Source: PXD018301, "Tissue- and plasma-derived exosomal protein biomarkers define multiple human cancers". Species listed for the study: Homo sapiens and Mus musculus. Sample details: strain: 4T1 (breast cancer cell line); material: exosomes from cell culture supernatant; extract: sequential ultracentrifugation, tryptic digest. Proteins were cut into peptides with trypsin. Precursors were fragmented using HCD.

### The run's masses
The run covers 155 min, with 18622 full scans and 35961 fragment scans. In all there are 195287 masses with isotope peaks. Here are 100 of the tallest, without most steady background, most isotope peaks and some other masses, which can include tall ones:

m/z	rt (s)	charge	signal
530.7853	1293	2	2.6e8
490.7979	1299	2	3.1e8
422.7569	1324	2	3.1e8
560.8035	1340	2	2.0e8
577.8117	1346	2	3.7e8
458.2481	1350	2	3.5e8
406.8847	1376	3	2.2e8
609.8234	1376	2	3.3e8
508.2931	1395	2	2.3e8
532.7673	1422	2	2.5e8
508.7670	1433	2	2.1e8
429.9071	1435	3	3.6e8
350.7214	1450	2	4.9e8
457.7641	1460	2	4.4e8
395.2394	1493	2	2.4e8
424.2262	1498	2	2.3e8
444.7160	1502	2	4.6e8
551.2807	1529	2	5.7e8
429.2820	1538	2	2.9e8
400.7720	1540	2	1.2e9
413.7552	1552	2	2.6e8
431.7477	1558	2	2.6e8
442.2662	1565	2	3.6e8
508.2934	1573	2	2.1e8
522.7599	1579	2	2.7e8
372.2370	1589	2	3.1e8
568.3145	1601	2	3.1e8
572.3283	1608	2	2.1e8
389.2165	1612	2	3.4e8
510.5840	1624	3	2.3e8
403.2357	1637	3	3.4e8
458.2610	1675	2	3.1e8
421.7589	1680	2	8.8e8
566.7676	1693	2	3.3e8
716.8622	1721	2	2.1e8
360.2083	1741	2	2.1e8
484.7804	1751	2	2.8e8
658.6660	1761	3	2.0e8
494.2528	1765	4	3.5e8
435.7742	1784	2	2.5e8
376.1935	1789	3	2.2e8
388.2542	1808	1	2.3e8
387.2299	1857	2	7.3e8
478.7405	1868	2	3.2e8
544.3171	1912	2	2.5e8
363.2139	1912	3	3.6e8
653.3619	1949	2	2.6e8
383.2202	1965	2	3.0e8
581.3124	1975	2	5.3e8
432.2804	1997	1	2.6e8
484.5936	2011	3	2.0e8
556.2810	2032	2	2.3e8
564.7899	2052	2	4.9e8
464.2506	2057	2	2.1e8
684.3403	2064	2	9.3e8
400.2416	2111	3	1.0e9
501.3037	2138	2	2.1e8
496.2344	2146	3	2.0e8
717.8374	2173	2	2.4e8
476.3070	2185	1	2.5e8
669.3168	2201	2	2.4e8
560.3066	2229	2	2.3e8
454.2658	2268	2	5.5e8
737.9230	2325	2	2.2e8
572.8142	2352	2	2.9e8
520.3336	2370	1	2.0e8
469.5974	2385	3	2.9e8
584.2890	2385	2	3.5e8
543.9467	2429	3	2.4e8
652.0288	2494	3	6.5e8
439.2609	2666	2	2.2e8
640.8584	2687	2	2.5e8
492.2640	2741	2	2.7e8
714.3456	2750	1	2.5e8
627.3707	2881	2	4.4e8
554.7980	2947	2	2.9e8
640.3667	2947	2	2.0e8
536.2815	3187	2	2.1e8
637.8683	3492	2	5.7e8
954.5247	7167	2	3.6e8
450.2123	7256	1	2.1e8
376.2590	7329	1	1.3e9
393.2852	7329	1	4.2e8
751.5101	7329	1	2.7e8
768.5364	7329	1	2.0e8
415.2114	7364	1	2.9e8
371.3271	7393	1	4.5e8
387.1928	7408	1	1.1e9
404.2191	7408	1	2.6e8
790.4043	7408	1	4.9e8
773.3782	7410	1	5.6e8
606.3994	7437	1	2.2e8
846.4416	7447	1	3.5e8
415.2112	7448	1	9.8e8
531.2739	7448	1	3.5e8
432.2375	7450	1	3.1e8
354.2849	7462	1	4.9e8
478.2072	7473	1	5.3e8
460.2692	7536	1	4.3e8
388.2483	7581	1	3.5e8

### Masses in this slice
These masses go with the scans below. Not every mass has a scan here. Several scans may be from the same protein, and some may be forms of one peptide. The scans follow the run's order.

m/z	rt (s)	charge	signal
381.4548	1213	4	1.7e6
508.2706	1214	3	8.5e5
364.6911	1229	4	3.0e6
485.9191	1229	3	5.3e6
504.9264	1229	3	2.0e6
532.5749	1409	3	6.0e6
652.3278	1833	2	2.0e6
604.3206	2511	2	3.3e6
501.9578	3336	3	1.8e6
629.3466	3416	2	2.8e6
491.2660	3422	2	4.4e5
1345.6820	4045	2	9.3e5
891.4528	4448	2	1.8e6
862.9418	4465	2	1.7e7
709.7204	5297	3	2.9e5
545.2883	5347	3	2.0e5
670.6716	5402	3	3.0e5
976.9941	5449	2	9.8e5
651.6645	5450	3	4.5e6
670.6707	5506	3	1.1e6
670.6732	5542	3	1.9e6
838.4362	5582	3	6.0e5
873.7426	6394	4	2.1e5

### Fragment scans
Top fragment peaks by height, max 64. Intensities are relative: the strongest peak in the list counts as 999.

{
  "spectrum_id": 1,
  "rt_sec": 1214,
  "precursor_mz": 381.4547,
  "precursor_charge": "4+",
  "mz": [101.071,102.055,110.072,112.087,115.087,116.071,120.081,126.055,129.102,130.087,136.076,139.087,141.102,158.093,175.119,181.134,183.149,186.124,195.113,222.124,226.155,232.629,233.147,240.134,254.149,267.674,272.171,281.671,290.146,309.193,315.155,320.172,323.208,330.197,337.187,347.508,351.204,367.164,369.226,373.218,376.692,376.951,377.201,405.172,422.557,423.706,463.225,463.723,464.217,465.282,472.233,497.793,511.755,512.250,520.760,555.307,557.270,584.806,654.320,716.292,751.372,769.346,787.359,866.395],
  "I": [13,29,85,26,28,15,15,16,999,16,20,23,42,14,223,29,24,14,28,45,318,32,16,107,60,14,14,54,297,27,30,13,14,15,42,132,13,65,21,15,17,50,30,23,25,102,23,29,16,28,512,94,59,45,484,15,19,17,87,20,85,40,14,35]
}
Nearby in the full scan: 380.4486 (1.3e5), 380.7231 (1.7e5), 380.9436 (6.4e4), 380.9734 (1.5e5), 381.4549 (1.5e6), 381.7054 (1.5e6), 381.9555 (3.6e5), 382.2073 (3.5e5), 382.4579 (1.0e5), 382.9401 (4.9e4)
Annotation:
ion	m/z
y1 +R	175.119
y2 +D	290.146
y3 +D	405.172
y6++ +GRD	367.164
y7++ +L	423.706
y8++ +P	472.233
y8+++	315.155
y9++ +P	520.760
y9+++	347.508
y10++ +K	584.806
y11+++ +P	422.557
y1-NH3	158.093
y6-NH3	716.292
y8-H2O++	463.225
y8-NH3++	463.723
y9-H2O++	511.755
y9-NH3++	512.250
b2-H2O	240.134
b3-H2O	337.187
b4-H2O	465.282
b4-H2O++	233.147
b5-H2O++	281.671
b6-H2O++	330.197
a1	102.055
precursor-H2O++++	376.951
precursor-NH3++++	377.201
internal PP	195.113
internal KP	226.155
internal PKP	323.208
internal PLGRDD	654.320
immonium R-NH3	112.087
Sequence: EKPKPPLGRDDDR
Est. probability: 0.99
Close rivals: -

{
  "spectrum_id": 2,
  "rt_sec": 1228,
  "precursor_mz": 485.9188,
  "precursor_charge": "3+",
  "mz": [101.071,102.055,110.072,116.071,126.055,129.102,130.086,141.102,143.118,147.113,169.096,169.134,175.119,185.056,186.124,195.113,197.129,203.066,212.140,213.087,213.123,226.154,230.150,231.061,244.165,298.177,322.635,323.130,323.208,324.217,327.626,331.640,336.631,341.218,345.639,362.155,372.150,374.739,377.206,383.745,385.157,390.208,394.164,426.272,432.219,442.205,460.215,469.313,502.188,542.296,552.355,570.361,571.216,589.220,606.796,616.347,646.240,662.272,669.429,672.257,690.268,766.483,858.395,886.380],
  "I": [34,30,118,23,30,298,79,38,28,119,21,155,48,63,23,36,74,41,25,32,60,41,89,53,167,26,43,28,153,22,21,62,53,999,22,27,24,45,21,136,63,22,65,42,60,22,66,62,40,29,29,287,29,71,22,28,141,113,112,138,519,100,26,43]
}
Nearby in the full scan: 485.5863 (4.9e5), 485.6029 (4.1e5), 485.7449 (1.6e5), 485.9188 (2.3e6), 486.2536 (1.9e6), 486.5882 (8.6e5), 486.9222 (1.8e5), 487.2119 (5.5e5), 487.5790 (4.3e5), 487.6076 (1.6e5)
Annotation:
ion	m/z
y1 +K	147.113
y2 +P	244.165
y3 +P	341.218
y4 +K	469.313
y5 +T	570.361
y6 +V	669.429
y7 +P	766.483
y7++	383.745
b2 +DD	231.061
b4 +DR	502.188
b5 +S	589.220
b6 +T	690.268
b6++	345.639
b7++ +P	394.164
b11++	606.796
y1-H2O	129.102
y1-NH3	130.086
y2-H2O	226.154
y3-H2O	323.208
y5-H2O	552.355
y7-H2O++	374.739
b5-H2O	571.216
b6-H2O	672.257
b6-H2O++	336.631
b7-H2O++	385.157
a2	203.066
a6	662.272
internal PV-CO	169.134
internal PP	195.113
internal PV	197.129
internal TK-H2O	212.140
internal TK	230.150
internal TPV	298.177
internal PVTK	426.272
internal DRST	460.215
Sequence: DDDRSTPVTKPPK
Est. probability: 0.99
Close rivals: -

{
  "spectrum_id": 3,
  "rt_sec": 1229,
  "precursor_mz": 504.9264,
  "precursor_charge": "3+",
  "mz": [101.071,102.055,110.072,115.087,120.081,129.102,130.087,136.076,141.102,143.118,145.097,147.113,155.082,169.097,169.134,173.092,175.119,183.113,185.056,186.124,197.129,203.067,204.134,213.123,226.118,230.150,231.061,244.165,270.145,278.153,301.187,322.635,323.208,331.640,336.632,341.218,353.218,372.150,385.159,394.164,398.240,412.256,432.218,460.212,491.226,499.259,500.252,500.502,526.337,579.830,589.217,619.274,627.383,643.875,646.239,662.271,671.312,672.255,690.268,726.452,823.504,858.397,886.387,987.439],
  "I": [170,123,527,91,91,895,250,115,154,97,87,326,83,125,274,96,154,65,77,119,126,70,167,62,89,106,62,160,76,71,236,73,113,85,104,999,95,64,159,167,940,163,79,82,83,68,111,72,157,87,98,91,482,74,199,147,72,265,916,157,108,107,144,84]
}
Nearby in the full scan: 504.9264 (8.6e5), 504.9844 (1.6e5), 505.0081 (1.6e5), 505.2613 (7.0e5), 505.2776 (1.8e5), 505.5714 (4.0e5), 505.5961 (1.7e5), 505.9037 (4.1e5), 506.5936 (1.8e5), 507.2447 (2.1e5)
Compared with scan 2, this peptide measures about 57.02 Da heavier. The peaks in common include that scan's b2, b5, b6, b7++, y1, y2 and y3. Moved by the same mass, divided by the ion's charge: that scan's y4 to 526.337, y5 to 627.383, y6 to 726.452, y7 to 823.504, y7++ to 412.256.
Annotation:
ion	m/z
y1 +K	147.113
y2 +P	244.165
y3 +P	341.218
y4 +K[Carbamidomethyl]	526.337
y5 +T	627.383
y6 +V	726.452
y7 +P	823.504
y7++	412.256
b2 +DD	231.061
b5 +DRS	589.217
b6 +T	690.268
b7++ +P	394.164
b8 +V	886.387
b9 +T	987.439
y1-H2O	129.102
y1-NH3	130.087
y3-H2O	323.208
b6-H2O	672.255
b6-H2O++	336.632
b7-H2O++	385.159
a2	203.067
a6	662.271
a8	858.397
internal PV-CO	169.134
internal PV	197.129
internal DRST	460.212
Sequence: DDDRSTPVTK[Carbamidomethyl]PPK
Est. probability: 0.75
Close rivals: none of these [0.25]

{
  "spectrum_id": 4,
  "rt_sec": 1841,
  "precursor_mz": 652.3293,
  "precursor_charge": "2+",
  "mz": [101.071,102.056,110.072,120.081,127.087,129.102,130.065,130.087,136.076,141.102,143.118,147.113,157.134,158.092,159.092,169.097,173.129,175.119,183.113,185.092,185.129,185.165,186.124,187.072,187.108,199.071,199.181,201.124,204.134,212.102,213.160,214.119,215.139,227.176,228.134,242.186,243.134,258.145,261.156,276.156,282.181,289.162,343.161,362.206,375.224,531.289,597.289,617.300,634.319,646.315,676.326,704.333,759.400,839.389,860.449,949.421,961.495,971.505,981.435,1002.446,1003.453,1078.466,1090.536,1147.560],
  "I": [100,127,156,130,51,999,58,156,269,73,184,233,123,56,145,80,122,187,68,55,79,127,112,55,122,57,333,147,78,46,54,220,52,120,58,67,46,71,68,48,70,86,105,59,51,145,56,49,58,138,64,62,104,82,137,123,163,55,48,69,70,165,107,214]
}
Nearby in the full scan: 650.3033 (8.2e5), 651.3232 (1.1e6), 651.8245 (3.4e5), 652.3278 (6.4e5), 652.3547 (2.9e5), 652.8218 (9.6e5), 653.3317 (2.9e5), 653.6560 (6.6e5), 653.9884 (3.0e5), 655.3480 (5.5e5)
Annotation:
ion	m/z
y1 +R	175.119
y2 +N	289.162
y4 +LE	531.289
y5 +D	646.315
y6 +I	759.400
y7 +T	860.449
y8 +T	961.495
y9 +E	1090.536
y10 +G	1147.560
b2 +[Carbamidomethyl]-VG	214.119
b3 +E	343.161
y1-NH3	158.092
a1	129.102
a2	186.124
immonium E	102.056
Sequence: [Carbamidomethyl]-VGETTIDLENR
Est. probability: 0.85
Close rivals: none of these [0.15]

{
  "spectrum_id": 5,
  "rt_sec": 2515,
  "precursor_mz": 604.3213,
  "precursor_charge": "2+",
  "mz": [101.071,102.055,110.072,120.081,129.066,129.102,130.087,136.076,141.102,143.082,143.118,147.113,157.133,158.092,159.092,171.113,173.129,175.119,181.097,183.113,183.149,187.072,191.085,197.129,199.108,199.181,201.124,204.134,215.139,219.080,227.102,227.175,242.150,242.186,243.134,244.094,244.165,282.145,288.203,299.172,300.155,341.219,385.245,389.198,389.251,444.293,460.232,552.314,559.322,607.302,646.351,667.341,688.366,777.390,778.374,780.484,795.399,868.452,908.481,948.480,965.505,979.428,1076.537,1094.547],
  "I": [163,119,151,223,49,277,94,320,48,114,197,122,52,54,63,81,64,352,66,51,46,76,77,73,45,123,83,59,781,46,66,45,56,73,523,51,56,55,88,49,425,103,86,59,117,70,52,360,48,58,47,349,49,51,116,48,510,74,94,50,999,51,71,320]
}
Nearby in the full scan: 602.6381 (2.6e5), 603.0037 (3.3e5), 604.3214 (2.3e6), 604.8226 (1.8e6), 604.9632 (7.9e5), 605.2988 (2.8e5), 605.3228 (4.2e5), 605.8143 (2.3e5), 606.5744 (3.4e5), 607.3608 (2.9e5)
Annotation:
ion	m/z
y1 +R	175.119
y2 +I	288.203
y3 +T	389.251
y4 +Y	552.314
y5 +D	667.341
y6 +Q	795.399
y7 +L	908.481
y8 +G	965.505
y9 +E	1094.547
b2 +IE	243.134
b3 +G	300.155
y1-NH3	158.092
y6-H2O	777.390
y6-NH3	778.374
y6-H2O++	389.198
y8-NH3	948.480
y9-H2O	1076.537
b3-H2O	282.145
a2	215.139
internal GL-CO	143.118
internal GL	171.113
internal EG	187.072
internal LQ	242.150
internal QD	244.094
internal GLQ	299.172
immonium Q	101.071
immonium E	102.055
immonium Y	136.076
Sequence: IEGLQDYTIR
Est. probability: 0.99
Close rivals: -

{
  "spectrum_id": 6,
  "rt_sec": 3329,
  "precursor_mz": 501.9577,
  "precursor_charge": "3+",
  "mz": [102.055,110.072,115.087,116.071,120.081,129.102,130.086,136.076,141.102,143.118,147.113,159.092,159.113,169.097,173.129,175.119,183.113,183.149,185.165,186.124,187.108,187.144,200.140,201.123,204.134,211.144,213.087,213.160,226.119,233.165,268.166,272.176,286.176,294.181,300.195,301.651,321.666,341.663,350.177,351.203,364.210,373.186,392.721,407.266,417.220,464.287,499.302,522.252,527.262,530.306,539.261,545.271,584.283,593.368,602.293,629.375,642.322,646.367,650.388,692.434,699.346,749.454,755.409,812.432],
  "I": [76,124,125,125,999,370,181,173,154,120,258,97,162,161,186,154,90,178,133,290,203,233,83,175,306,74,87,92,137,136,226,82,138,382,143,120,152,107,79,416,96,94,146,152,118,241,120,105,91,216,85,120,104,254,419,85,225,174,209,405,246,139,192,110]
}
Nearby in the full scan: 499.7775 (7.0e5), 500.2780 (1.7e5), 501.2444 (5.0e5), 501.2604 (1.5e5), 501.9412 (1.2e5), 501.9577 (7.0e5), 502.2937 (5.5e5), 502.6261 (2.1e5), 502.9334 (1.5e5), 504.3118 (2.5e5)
Annotation:
ion	m/z
y1 +K	147.113
y2 +F	294.181
y3 +I	407.266
y3++	204.134
y5 +SV	593.368
y6 +V	692.434
y12++	650.388
b5	602.293
b5++	301.651
b6 +P	699.346
b6++	350.177
b7 +I	812.432
y1-H2O	129.102
y1-NH3	130.086
b3-NH3	373.186
b5-H2O	584.283
b6-NH3++	341.663
internal VSV-H2O	268.166
internal VSV	286.176
immonium F	120.081
Sequence: [Carbamidomethyl]-FGKPDPIVSVIFK
Est. probability: 0.40
Close rivals: FGK[Carbamidomethyl]PDPIVSVIFK [0.25]; FGKPD[Carbamidomethyl]PIVSVIFK [0.05]; none of these [0.30]
The peaks do not settle the modification site.

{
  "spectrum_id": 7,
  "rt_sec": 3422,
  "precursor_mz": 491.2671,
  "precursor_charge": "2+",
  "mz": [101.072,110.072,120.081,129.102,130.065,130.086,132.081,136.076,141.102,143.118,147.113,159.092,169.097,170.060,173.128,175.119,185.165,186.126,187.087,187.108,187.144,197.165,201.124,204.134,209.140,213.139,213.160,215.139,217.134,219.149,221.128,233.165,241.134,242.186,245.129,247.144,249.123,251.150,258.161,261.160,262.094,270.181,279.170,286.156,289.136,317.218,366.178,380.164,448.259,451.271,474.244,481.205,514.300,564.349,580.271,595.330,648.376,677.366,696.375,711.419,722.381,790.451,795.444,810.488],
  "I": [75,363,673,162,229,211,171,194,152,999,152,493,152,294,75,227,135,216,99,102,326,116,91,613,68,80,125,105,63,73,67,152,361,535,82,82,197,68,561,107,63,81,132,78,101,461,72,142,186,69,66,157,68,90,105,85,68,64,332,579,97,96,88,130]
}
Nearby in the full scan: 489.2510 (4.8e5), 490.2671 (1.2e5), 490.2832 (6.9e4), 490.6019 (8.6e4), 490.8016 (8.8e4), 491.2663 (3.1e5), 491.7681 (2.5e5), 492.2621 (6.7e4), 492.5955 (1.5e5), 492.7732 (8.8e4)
Annotation:
ion	m/z
y1 +K[Carbamidomethyl]	204.134
y2 +L	317.218
y3 +M	448.259
y4 +F	595.330
y5 +T	696.375
y6 +V	795.444
b2 +WV	286.156
y1-NH3	187.108
a2	258.161
internal TFM	380.164
immonium F	120.081
immonium W	159.092
Sequence: WVTFMLK[Carbamidomethyl]
Est. probability: 0.60
Close rivals: WVTFM[Carbamidomethyl]LK [0.10]; none of these [0.30]
The peaks do not settle the modification site.

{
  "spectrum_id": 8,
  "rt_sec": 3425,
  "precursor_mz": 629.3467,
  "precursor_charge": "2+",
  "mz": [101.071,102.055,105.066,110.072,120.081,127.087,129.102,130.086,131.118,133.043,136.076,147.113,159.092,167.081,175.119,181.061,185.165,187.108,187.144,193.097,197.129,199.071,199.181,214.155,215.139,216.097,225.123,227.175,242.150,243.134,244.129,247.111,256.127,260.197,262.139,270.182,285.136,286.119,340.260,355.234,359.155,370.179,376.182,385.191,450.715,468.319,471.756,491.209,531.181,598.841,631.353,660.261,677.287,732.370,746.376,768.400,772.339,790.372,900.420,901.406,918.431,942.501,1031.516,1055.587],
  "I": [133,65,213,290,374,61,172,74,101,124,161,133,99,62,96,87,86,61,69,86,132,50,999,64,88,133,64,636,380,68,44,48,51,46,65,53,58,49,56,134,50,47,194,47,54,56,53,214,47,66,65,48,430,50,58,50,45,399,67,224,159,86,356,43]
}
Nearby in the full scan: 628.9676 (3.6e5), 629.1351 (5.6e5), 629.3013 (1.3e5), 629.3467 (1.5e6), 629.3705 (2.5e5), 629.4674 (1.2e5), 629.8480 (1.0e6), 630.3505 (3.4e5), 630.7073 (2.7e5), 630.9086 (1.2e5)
Annotation:
ion	m/z
y1 +K	147.113
y2 +D	262.139
y3 +N	376.182
y4 +D	491.209
y5 +W	677.287
y6 +I	790.372
y7 +Q	918.431
y8 +I	1031.516
b2 +LI	227.175
b3 +I	340.260
b4 +Q	468.319
y1-H2O	129.102
y1-NH3	130.086
y2-H2O	244.129
y3-NH3	359.155
y5-NH3	660.261
y7-H2O	900.420
y7-NH3	901.406
y7-H2O++	450.715
a2	199.181
internal IQ-CO	214.155
internal IQ	242.150
internal IIQ	355.234
internal WDND	531.181
immonium Q	101.071
immonium W	159.092
Sequence: LIIQIWDNDK
Est. probability: 0.99
Close rivals: -

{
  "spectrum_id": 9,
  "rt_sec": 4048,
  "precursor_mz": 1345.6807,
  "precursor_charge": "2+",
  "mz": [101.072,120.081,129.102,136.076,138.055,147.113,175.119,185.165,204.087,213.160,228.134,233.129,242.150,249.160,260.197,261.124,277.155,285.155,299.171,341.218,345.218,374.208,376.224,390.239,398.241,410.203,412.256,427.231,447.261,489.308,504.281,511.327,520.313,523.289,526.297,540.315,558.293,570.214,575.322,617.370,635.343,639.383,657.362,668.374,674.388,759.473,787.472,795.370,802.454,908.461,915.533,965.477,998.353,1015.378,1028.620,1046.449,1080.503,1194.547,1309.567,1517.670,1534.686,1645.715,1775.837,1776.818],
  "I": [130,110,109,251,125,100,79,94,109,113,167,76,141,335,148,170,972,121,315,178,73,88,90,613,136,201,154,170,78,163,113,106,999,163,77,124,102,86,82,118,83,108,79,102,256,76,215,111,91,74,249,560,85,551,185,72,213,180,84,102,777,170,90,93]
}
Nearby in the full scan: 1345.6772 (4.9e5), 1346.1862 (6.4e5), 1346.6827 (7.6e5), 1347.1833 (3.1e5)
Annotation:
ion	m/z
y1 +K	147.113
y2 +I	260.197
y4 +PY	520.313
y5 +D	635.343
y6 +C[Carbamidomethyl]	795.370
y7 +L	908.461
y8 +G	965.477
y9 +N[Deamidated]	1080.503
y10 +N	1194.547
y11 +D	1309.567
y13 +PQ	1534.686
y15 +LQ	1775.837
b2 +IY	277.155
b3 +I	390.239
b4 +V	489.308
b5 +Q	617.370
b6 +G	674.388
b7 +L	787.472
b8 +Q	915.533
b9 +L	1028.620
y1-H2O	129.102
y13-NH3	1517.670
y14-NH3	1645.715
b6-NH3	657.362
a2	249.160
a7	759.473
internal IV-CO	185.165
internal IV	213.160
internal VQ	228.134
internal PY-CO	233.129
internal LQ	242.150
internal PY	261.124
internal VQG	285.155
internal QGL	299.171
internal IVQ	341.218
internal PYI	374.208
internal YIV	376.224
internal IVQG	398.241
internal GLQL	412.256
internal QGLQ	427.231
internal YIVQ	504.281
internal PQDNN[Deamidated]	570.214
immonium Q	101.072
immonium Y	136.076
Sequence: IYIVQGLQLQPQDNN[Deamidated]GLC[Carbamidomethyl]DPYIK
Est. probability: 0.99
Close rivals: -

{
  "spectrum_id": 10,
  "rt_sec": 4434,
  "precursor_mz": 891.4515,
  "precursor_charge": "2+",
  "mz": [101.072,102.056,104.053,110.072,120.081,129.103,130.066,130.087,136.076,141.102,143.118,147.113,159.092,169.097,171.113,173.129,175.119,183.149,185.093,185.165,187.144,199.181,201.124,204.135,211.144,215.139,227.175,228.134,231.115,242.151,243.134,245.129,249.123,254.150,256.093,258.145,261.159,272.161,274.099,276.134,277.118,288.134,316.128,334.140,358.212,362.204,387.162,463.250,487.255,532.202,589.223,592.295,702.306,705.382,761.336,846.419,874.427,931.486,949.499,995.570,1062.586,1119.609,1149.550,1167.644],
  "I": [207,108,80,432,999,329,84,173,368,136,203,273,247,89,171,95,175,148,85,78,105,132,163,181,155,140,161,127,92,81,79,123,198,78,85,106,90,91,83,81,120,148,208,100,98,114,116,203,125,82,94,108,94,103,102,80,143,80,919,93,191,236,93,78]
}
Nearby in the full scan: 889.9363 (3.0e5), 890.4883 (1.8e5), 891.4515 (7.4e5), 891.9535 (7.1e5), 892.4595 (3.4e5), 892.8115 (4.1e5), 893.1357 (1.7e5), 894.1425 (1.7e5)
Annotation: -
Sequence: no confident match

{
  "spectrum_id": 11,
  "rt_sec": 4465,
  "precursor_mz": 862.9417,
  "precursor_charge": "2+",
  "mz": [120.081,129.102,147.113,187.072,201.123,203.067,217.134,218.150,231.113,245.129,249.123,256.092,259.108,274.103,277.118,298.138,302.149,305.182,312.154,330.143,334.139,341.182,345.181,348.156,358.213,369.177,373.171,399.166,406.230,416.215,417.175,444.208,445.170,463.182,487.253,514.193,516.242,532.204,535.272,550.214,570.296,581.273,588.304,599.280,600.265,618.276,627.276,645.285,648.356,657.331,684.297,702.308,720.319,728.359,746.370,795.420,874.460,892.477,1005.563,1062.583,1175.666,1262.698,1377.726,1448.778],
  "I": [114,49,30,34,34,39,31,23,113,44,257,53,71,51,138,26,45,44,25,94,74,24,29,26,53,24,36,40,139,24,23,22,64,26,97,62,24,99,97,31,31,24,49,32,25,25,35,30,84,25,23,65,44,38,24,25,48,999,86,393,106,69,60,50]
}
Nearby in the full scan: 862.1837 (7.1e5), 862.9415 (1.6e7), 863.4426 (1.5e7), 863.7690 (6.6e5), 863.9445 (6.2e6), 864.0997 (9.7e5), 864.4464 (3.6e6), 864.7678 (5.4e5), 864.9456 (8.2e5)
Annotation:
ion	m/z
y1 +K	147.113
y2 +A	218.150
y3 +S	305.182
y4 +T	406.230
y5 +E	535.272
y6 +L	648.356
y7 +F	795.420
y8 +P	892.477
y9 +I	1005.563
y10 +G	1062.583
y11 +L	1175.666
y12 +S	1262.698
y13 +D	1377.726
b2 +EF	277.118
b3 +A	348.156
b4 +D	463.182
b5 +S	550.214
b7 +LG	720.319
y1-H2O	129.102
y2-NH3	201.123
y8-H2O	874.460
b2-H2O	259.108
b3-H2O	330.143
b4-H2O	445.170
b5-H2O	532.204
b6-H2O	645.285
b7-H2O	702.308
a2	249.123
internal AD	187.072
internal DS	203.067
internal PF-CO	217.134
internal PF	245.129
internal ADS-H2O	256.092
internal ADS	274.103
internal FAD	334.139
internal IPF	358.213
internal DSLG	373.171
internal PFLE	487.253
internal PFLET	588.304
immonium F	120.081
Sequence: EFADSLGIPFLETSAK
Est. probability: 0.99
Close rivals: -

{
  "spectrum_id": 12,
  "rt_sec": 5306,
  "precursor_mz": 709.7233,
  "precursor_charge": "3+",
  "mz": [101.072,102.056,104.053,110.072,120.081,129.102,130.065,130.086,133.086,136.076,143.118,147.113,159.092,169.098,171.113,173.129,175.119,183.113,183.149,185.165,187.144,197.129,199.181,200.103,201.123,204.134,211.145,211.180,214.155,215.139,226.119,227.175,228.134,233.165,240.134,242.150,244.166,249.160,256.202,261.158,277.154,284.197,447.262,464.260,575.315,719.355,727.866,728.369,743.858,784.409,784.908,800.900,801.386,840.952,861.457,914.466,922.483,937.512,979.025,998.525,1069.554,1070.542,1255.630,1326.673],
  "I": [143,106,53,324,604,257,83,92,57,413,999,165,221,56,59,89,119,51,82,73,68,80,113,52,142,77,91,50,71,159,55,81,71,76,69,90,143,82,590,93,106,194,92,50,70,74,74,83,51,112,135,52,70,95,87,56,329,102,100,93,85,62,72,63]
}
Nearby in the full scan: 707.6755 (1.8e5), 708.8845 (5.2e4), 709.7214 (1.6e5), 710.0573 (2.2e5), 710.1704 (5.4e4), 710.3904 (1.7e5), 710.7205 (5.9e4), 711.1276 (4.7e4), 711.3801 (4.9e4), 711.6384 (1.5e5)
Annotation:
ion	m/z
y1 +K	147.113
y2 +P	244.166
y7	861.457
y8 +H	998.525
y9 +A	1069.554
y10 +W	1255.630
y11 +A	1326.673
y12++ +Q	727.866
y13++ +I	784.409
y14++ +L	840.952
y15++ +Y	922.483
y16++ +L	979.025
b1 +[Carbamidomethyl]-I	171.113
b2 +L	284.197
b3 +Y	447.262
y1-H2O	129.102
y1-NH3	130.086
y12-NH3++	719.355
a1	143.118
a2	256.202
internal LI-CO	199.181
internal QA	200.103
internal IQ-CO	214.155
internal LI	227.175
internal IQ	242.150
internal LY-CO	249.160
internal LY	277.154
immonium Q	101.072
immonium E	102.056
immonium H	110.072
immonium F	120.081
immonium Y	136.076
immonium W	159.092
y12++ iso1	728.369
y13++ iso1	784.908
Sequence: [Carbamidomethyl]-ILYLIQAWAHAFRNEPK
Est. probability: 0.80
Close rivals: none of these [0.20]

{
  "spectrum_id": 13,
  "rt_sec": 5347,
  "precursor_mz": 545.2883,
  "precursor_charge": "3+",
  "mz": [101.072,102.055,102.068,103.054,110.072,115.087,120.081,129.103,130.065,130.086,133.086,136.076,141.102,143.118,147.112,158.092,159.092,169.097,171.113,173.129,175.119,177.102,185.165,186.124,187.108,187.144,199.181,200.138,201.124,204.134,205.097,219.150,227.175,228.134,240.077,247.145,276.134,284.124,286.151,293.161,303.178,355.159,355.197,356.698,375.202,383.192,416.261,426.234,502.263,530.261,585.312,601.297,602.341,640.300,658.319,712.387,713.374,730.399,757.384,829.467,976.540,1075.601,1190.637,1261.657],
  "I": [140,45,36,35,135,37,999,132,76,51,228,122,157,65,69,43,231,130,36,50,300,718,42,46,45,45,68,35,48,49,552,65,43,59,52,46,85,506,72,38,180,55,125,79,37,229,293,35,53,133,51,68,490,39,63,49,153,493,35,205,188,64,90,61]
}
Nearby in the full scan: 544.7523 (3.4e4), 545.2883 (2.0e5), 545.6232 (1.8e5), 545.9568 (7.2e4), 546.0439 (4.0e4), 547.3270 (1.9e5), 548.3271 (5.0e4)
Annotation: -
Sequence: not identified

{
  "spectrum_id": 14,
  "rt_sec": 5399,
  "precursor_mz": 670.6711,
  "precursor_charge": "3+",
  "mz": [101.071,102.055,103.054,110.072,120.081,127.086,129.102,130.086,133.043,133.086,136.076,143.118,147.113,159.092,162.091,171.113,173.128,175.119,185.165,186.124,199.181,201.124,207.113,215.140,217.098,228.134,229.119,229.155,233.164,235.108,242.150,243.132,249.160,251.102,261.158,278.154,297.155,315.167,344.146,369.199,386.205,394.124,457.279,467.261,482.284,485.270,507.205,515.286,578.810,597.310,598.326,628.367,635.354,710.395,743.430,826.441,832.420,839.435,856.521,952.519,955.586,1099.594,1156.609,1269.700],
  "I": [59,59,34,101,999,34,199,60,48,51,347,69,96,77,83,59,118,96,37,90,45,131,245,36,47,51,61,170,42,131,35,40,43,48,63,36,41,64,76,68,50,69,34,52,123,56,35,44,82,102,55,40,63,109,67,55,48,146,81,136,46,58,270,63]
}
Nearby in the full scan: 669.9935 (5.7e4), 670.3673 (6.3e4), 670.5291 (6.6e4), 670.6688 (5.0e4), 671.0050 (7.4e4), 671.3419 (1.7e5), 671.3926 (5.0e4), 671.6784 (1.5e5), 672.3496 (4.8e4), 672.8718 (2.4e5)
Annotation:
ion	m/z
y1 +R	175.119
y2 +H[Carbamidomethyl]	369.199
y3 +L	482.284
y4 +D	597.310
y5 +L	710.395
y6 +E	839.435
y7 +L	952.519
y8 +F	1099.594
y9 +G	1156.609
y9++	578.810
y10 +L	1269.700
y10++	635.354
b2 +FS	235.108
b2-H2O	217.098
a2	207.113
internal LG-CO	143.118
internal LG	171.113
internal SL-CO	173.128
internal SL	201.124
internal LE-CO	215.140
internal LD	229.119
internal FL-CO	233.164
internal LE	243.132
internal FL	261.158
internal LDD	344.146
internal DDY	394.124
internal LDDY	507.205
immonium E	102.055
immonium H	110.072
immonium F	120.081
immonium Y	136.076
Sequence: FSLDDYLGFLELDLH[Carbamidomethyl]R
Est. probability: 0.90
Close rivals: -

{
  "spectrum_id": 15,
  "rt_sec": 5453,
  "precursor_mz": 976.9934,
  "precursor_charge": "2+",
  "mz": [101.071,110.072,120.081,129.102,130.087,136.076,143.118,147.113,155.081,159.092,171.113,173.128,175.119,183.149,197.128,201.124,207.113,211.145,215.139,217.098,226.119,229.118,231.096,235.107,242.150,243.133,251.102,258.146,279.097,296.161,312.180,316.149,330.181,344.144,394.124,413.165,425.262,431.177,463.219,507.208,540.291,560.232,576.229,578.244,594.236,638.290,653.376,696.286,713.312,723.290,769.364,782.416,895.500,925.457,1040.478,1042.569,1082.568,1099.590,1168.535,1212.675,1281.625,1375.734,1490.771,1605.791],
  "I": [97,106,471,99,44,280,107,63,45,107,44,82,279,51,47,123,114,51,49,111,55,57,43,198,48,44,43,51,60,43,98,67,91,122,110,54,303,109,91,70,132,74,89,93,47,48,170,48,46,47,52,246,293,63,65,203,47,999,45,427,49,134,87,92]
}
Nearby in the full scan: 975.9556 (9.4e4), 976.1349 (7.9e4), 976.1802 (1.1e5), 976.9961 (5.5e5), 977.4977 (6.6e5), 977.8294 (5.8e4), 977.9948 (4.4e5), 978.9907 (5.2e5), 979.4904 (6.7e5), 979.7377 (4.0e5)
Against scan 14, the neutral mass is about 57.02 Da lighter. Recurring here: scan 14's b2 and y1. Moved by the same mass: scan 14's y2 to 312.180, y3 to 425.262, y4 to 540.291, y5 to 653.376, y6 to 782.416.
Annotation:
ion	m/z
y1 +R	175.119
y2 +H	312.180
y3 +L	425.262
y4 +D	540.291
y5 +L	653.376
y6 +E	782.416
y7 +L	895.500
y8 +F	1042.569
y9 +G	1099.590
y10 +L	1212.675
y11 +Y	1375.734
y12 +D	1490.771
y13 +D	1605.791
b2 +FS	235.107
b4 +LD	463.219
b5 +D	578.244
y9-NH3	1082.568
b2-H2O	217.098
b3-H2O	330.181
b5-H2O	560.232
b9-H2O	1040.478
a2	207.113
internal LG-CO	143.118
internal LG	171.113
internal SL-CO	173.128
internal SL	201.124
internal LE-CO	215.139
internal LD	229.118
internal LE	243.133
internal DY-CO	251.102
internal DY	279.097
internal SLD	316.149
internal LDD	344.144
internal DDY	394.124
internal SLDD	431.177
internal LDDY	507.208
immonium H	110.072
immonium F	120.081
immonium Y	136.076
Sequence: FSLDDYLGFLELDLHR
Est. probability: 0.99
Close rivals: -

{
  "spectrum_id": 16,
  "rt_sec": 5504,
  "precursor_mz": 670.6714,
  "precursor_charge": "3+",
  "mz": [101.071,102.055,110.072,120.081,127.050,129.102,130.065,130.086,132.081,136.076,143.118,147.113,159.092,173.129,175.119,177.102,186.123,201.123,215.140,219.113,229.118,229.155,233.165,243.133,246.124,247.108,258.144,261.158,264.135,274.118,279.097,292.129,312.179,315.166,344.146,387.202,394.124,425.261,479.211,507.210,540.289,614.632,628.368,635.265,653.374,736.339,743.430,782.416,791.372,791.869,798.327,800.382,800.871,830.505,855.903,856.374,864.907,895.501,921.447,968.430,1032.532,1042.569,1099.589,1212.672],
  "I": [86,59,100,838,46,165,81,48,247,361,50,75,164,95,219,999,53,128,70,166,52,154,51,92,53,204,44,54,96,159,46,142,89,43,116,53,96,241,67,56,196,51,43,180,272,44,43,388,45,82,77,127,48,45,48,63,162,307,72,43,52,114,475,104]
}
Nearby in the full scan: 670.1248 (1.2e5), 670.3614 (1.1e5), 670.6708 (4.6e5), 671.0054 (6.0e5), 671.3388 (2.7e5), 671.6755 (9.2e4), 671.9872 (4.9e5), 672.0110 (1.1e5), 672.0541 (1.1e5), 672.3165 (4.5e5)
Compared with scan 15, the neutral mass is about 57.02 Da heavier. Shared peaks include that scan's y3, y4, y5, y6, y7, y8, y9 and y10. Moved by the same mass: scan 15's b2 to 292.129, b5 to 635.265.
Annotation:
ion	m/z
y1 +R	175.119
y2 +H	312.179
y3 +L	425.261
y4 +D	540.289
y5 +L	653.374
y6 +E	782.416
y7 +L	895.501
y8 +F	1042.569
y9 +G	1099.589
y10 +L	1212.672
b2 +[Carbamidomethyl]-FS	292.129
b5 +LDD	635.265
b6 +Y	798.327
b8 +LG	968.430
b2-H2O	274.118
b3-H2O	387.202
a1	177.102
a2	264.135
internal SL-CO	173.129
internal SL	201.123
internal LE-CO	215.140
internal LD	229.118
internal FL-CO	233.165
internal LE	243.133
internal FL	261.158
internal DY	279.097
internal LDD	344.146
internal DDY	394.124
internal LDDY	507.210
immonium E	102.055
immonium H	110.072
immonium F	120.081
immonium Y	136.076
Sequence: [Carbamidomethyl]-FSLDDYLGFLELDLHR
Est. probability: 0.70
Close rivals: none of these [0.30]

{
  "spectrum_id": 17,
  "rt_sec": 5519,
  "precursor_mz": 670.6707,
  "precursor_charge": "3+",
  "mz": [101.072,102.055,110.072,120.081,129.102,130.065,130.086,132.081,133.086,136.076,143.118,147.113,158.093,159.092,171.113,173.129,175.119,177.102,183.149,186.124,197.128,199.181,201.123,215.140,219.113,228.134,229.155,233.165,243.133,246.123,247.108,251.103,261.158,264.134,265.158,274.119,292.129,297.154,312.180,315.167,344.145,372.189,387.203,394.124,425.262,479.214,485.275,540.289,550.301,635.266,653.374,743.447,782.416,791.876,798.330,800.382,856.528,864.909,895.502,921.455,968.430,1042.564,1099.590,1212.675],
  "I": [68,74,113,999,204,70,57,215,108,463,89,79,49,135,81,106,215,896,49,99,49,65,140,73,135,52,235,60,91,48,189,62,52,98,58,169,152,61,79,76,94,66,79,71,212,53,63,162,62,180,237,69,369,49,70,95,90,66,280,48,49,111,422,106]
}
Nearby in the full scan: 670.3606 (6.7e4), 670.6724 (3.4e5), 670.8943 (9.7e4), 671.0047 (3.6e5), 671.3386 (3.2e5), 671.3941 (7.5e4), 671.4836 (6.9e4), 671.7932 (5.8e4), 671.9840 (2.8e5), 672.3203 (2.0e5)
Compared with scan 15, the neutral mass is about 57.02 Da heavier. Recurring here: that scan's y3, y4, y5, y6, y7, y8, y9 and y10. Shifted by that mass: that scan's b2 to 292.129, b5 to 635.266.
Annotation:
ion	m/z
y1 +R	175.119
y2 +H	312.180
y3 +L	425.262
y4 +D	540.289
y5 +L	653.374
y6 +E	782.416
y7 +L	895.502
y8 +F	1042.564
y9 +G	1099.590
y9++	550.301
y10 +L	1212.675
b2 +[Carbamidomethyl]-FS	292.129
b5 +LDD	635.266
b6 +Y	798.330
b8 +LG	968.430
y1-NH3	158.093
b2-H2O	274.119
b3-H2O	387.203
a1	177.102
a2	264.134
internal LG-CO	143.118
internal LG	171.113
internal SL-CO	173.129
internal SL	201.123
internal LE-CO	215.140
internal FL-CO	233.165
internal LE	243.133
internal FL	261.158
internal LDD	344.145
internal DDY	394.124
immonium E	102.055
immonium H	110.072
immonium F	120.081
immonium Y	136.076
Sequence: [Carbamidomethyl]-FSLDDYLGFLELDLHR
Est. probability: 0.70
Close rivals: none of these [0.30]

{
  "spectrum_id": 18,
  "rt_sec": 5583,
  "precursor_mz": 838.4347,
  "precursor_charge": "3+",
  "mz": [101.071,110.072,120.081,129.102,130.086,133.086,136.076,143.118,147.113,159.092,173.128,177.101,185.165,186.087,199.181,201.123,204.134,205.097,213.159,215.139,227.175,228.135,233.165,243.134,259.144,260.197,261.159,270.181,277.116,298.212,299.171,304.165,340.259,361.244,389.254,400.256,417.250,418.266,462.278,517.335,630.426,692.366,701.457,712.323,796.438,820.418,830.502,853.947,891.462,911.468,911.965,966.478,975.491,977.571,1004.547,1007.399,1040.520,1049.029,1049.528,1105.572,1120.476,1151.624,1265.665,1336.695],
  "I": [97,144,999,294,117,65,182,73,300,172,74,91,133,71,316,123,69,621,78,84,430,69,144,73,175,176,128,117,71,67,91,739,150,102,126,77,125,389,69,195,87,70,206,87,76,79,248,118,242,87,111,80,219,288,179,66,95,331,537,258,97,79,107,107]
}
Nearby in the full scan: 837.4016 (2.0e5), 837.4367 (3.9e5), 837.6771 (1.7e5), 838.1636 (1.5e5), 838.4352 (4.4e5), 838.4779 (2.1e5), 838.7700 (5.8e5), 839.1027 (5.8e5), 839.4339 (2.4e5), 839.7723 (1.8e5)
Annotation:
ion	m/z
y1 +K	147.113
y2 +L	260.197
y3 +T	361.244
y4 +G	418.266
y5 +V	517.335
y6 +L	630.426
y7 +A	701.457
y8 +E	830.502
y9 +F	977.571
y14++	796.438
y15++ +D	853.947
y16++ +D	911.468
y17++ +Q	975.491
y18++ +F	1049.029
y19++ +L	1105.572
b2 +FG	205.097
b3 +V	304.165
b4 +L	417.250
b12++	712.323
y1-H2O	129.102
y1-NH3	130.086
y4-H2O	400.256
y4-NH3++	201.123
y17-H2O++	966.478
y18-NH3++	1040.520
a2	177.101
a4	389.254
internal VL-CO	185.165
internal AN	186.087
internal VL	213.159
internal TL	215.139
internal NL	228.135
internal LF-CO	233.165
internal LF	261.159
internal GVL	270.181
internal FE	277.116
internal ANL	299.171
immonium Q	101.071
immonium F	120.081
y16++ iso1	911.965
y18++ iso1	1049.528
Sequence: FGVLFQDDRC[Carbamidomethyl]ANLFEALVGTLK
Est. probability: 0.99
Close rivals: -
Looks chimeric with: ILLANFLAQTEALMK, charge 2, m/z 838.48; its peaks: b2 227.175, b3 340.259, y4 462.278, y6 692.366, y7 820.418, y8 891.462, y9 1004.547, y12 1336.695

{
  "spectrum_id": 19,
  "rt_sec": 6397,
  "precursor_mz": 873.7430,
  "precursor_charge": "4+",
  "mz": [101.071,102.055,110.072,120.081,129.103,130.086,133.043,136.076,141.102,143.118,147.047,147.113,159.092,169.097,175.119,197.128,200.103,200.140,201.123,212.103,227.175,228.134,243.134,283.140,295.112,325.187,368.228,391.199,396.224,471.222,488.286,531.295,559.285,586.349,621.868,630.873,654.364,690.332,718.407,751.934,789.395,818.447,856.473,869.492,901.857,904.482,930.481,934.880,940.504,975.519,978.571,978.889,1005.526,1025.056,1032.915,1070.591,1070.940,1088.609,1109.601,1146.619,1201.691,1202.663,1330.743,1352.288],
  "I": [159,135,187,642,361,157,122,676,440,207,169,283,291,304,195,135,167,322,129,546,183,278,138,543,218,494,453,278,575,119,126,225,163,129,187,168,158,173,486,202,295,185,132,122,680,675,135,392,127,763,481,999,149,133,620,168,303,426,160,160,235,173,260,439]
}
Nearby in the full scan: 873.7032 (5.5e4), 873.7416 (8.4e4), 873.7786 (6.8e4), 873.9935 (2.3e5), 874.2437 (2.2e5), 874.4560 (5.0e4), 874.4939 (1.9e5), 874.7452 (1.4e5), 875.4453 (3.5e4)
Annotation:
ion	m/z
y1 +K	147.113
y6	718.407
y7 +W	904.482
y8 +A	975.519
y9 +L	1088.609
y10 +I	1201.691
y11 +E	1330.743
y17++	978.571
y23+++	869.492
y24++ +P	1352.288
y24+++	901.857
y25+++ +V	934.880
y27+++ +YM	1032.915
y28+++ +L	1070.591
b2 +AP	169.097
b3 +N	283.140
b4 +L	396.224
b5 +Y	559.285
b6 +M	690.332
b7 +V	789.395
b15++	818.447
b19++	1025.056
b22++ +IEI	1202.663
y1-H2O	129.103
y1-NH3	130.086
y15-NH3++	856.473
a2	141.102
a4	368.228
a5	531.295
internal VP	197.128
internal NL-CO	200.140
internal PN	212.103
internal IL	227.175
internal NL	228.134
internal IE	243.134
internal YM	295.112
internal PNL	325.187
internal NLY	391.199
immonium Q	101.071
immonium E	102.055
immonium Y	136.076
immonium W	159.092
Sequence: APNLYMVPQGIRPVVQLTAIEILAWGLRNMK
Est. probability: 0.99
Close rivals: -

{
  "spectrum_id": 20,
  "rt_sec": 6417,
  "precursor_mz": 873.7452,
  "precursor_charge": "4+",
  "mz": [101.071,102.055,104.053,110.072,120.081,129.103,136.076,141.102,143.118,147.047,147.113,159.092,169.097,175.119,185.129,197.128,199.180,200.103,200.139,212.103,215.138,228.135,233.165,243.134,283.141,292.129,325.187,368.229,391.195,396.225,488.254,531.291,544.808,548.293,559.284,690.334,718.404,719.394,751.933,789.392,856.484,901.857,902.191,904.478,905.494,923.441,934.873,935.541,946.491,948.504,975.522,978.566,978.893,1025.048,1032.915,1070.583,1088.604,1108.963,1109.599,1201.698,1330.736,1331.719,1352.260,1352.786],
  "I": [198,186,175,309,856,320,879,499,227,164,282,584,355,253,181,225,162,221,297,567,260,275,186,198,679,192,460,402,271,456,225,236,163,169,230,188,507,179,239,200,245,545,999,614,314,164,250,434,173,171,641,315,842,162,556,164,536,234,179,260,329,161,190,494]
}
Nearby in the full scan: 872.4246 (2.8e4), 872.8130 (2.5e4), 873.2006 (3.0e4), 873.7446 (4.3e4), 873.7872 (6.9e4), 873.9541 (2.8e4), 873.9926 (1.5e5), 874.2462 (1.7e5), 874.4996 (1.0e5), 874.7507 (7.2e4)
The same precursor as scan 19 and at about the same time. Recurring here: scan 19's y9, y10, y11, y17++, y24++, y24+++, y25+++ and y27+++.
Annotation:
ion	m/z
y1 +K	147.113
y4 +RNM	548.293
y6 +GL	718.404
y7 +W	904.478
y8 +A	975.522
y8++	488.254
y9 +L	1088.604
y9++	544.808
y10 +I	1201.698
y11 +E	1330.736
y17++	978.566
y24++	1352.260
y24+++	901.857
y25+++ +V	934.873
y27+++ +YM	1032.915
b2 +AP	169.097
b3 +N	283.141
b4 +L	396.225
b5 +Y	559.284
b6 +M	690.334
b7 +V	789.392
b13++	719.394
y1-H2O	129.103
y15-NH3++	856.484
a2	141.102
a4	368.229
a5	531.291
internal AI	185.129
internal VP	197.128
internal NL-CO	200.139
internal PN	212.103
internal LT	215.138
internal NL	228.135
internal IE	243.134
internal PNL	325.187
immonium Q	101.071
immonium E	102.055
immonium M	104.053
immonium Y	136.076
immonium W	159.092
y24+++ iso1	902.191
Sequence: APNLYMVPQGIRPVVQLTAIEILAWGLRNMK
Est. probability: 0.99
Close rivals: -

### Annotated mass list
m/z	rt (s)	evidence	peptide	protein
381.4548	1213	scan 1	EKPKPPLGRDDDR	LOC72520 protein (Q811J2)
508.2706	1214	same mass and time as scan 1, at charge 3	EKPKPPLGRDDDR	LOC72520 protein (Q811J2)
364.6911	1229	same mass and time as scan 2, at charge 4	DDDRSTPVTKPPK	LOC72520 protein (Q811J2)
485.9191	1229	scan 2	DDDRSTPVTKPPK	LOC72520 protein (Q811J2)
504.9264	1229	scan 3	DDDRSTPVTK[Carbamidomethyl]PPK (uncertain)	LOC72520 protein (Q811J2), if the peptide is right
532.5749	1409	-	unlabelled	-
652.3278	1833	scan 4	[Carbamidomethyl]-VGETTIDLENR	Myof
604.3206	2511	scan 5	IEGLQDYTIR	LOC72520 protein (Q811J2)
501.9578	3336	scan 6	[Carbamidomethyl]-FGKPDPIVSVIFK (only a guess)	Myof, if the peptide is right
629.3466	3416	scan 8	LIIQIWDNDK	Myof
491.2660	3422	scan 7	WVTFMLK[Carbamidomethyl] (uncertain)	Myof, if the peptide is right
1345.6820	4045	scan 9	IYIVQGLQLQPQDNN[Deamidated]GLC[Carbamidomethyl]DPYIK	Myof
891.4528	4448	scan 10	unlabelled	-
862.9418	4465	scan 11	EFADSLGIPFLETSAK	Rab1a (or a close relative)
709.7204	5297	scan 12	[Carbamidomethyl]-ILYLIQAWAHAFRNEPK (uncertain)	Hgs, if the peptide is right
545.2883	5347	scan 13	unlabelled	-
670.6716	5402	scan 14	FSLDDYLGFLELDLH[Carbamidomethyl]R	Myof
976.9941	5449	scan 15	FSLDDYLGFLELDLHR	Myof
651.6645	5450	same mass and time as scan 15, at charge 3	FSLDDYLGFLELDLHR	Myof
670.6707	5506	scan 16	[Carbamidomethyl]-FSLDDYLGFLELDLHR (uncertain)	Myof, if the peptide is right
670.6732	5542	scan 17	[Carbamidomethyl]-FSLDDYLGFLELDLHR (uncertain)	Myof, if the peptide is right
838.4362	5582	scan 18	FGVLFQDDRC[Carbamidomethyl]ANLFEALVGTLK	Abracl
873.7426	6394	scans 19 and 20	APNLYMVPQGIRPVVQLTAIEILAWGLRNMK	Myof

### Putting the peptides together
- Scans 1, 2 and 5: 3 peptides of LOC72520 protein (LOC72520, Q811J2). These scans cover residues 169-190 and 460-469 of its 496 residues. Scan 3 may belong here too.
- Scans 4, 8, 9, 14, 15, 19 and 20: 5 peptides of Myoferlin (Myof, Q69ZN7). These scans cover residues 1274-1304, 1544-1566, 1621-1631 and 1870-1895 of its 2048 residues. Scans 6, 7, 16 and 17 may belong here too.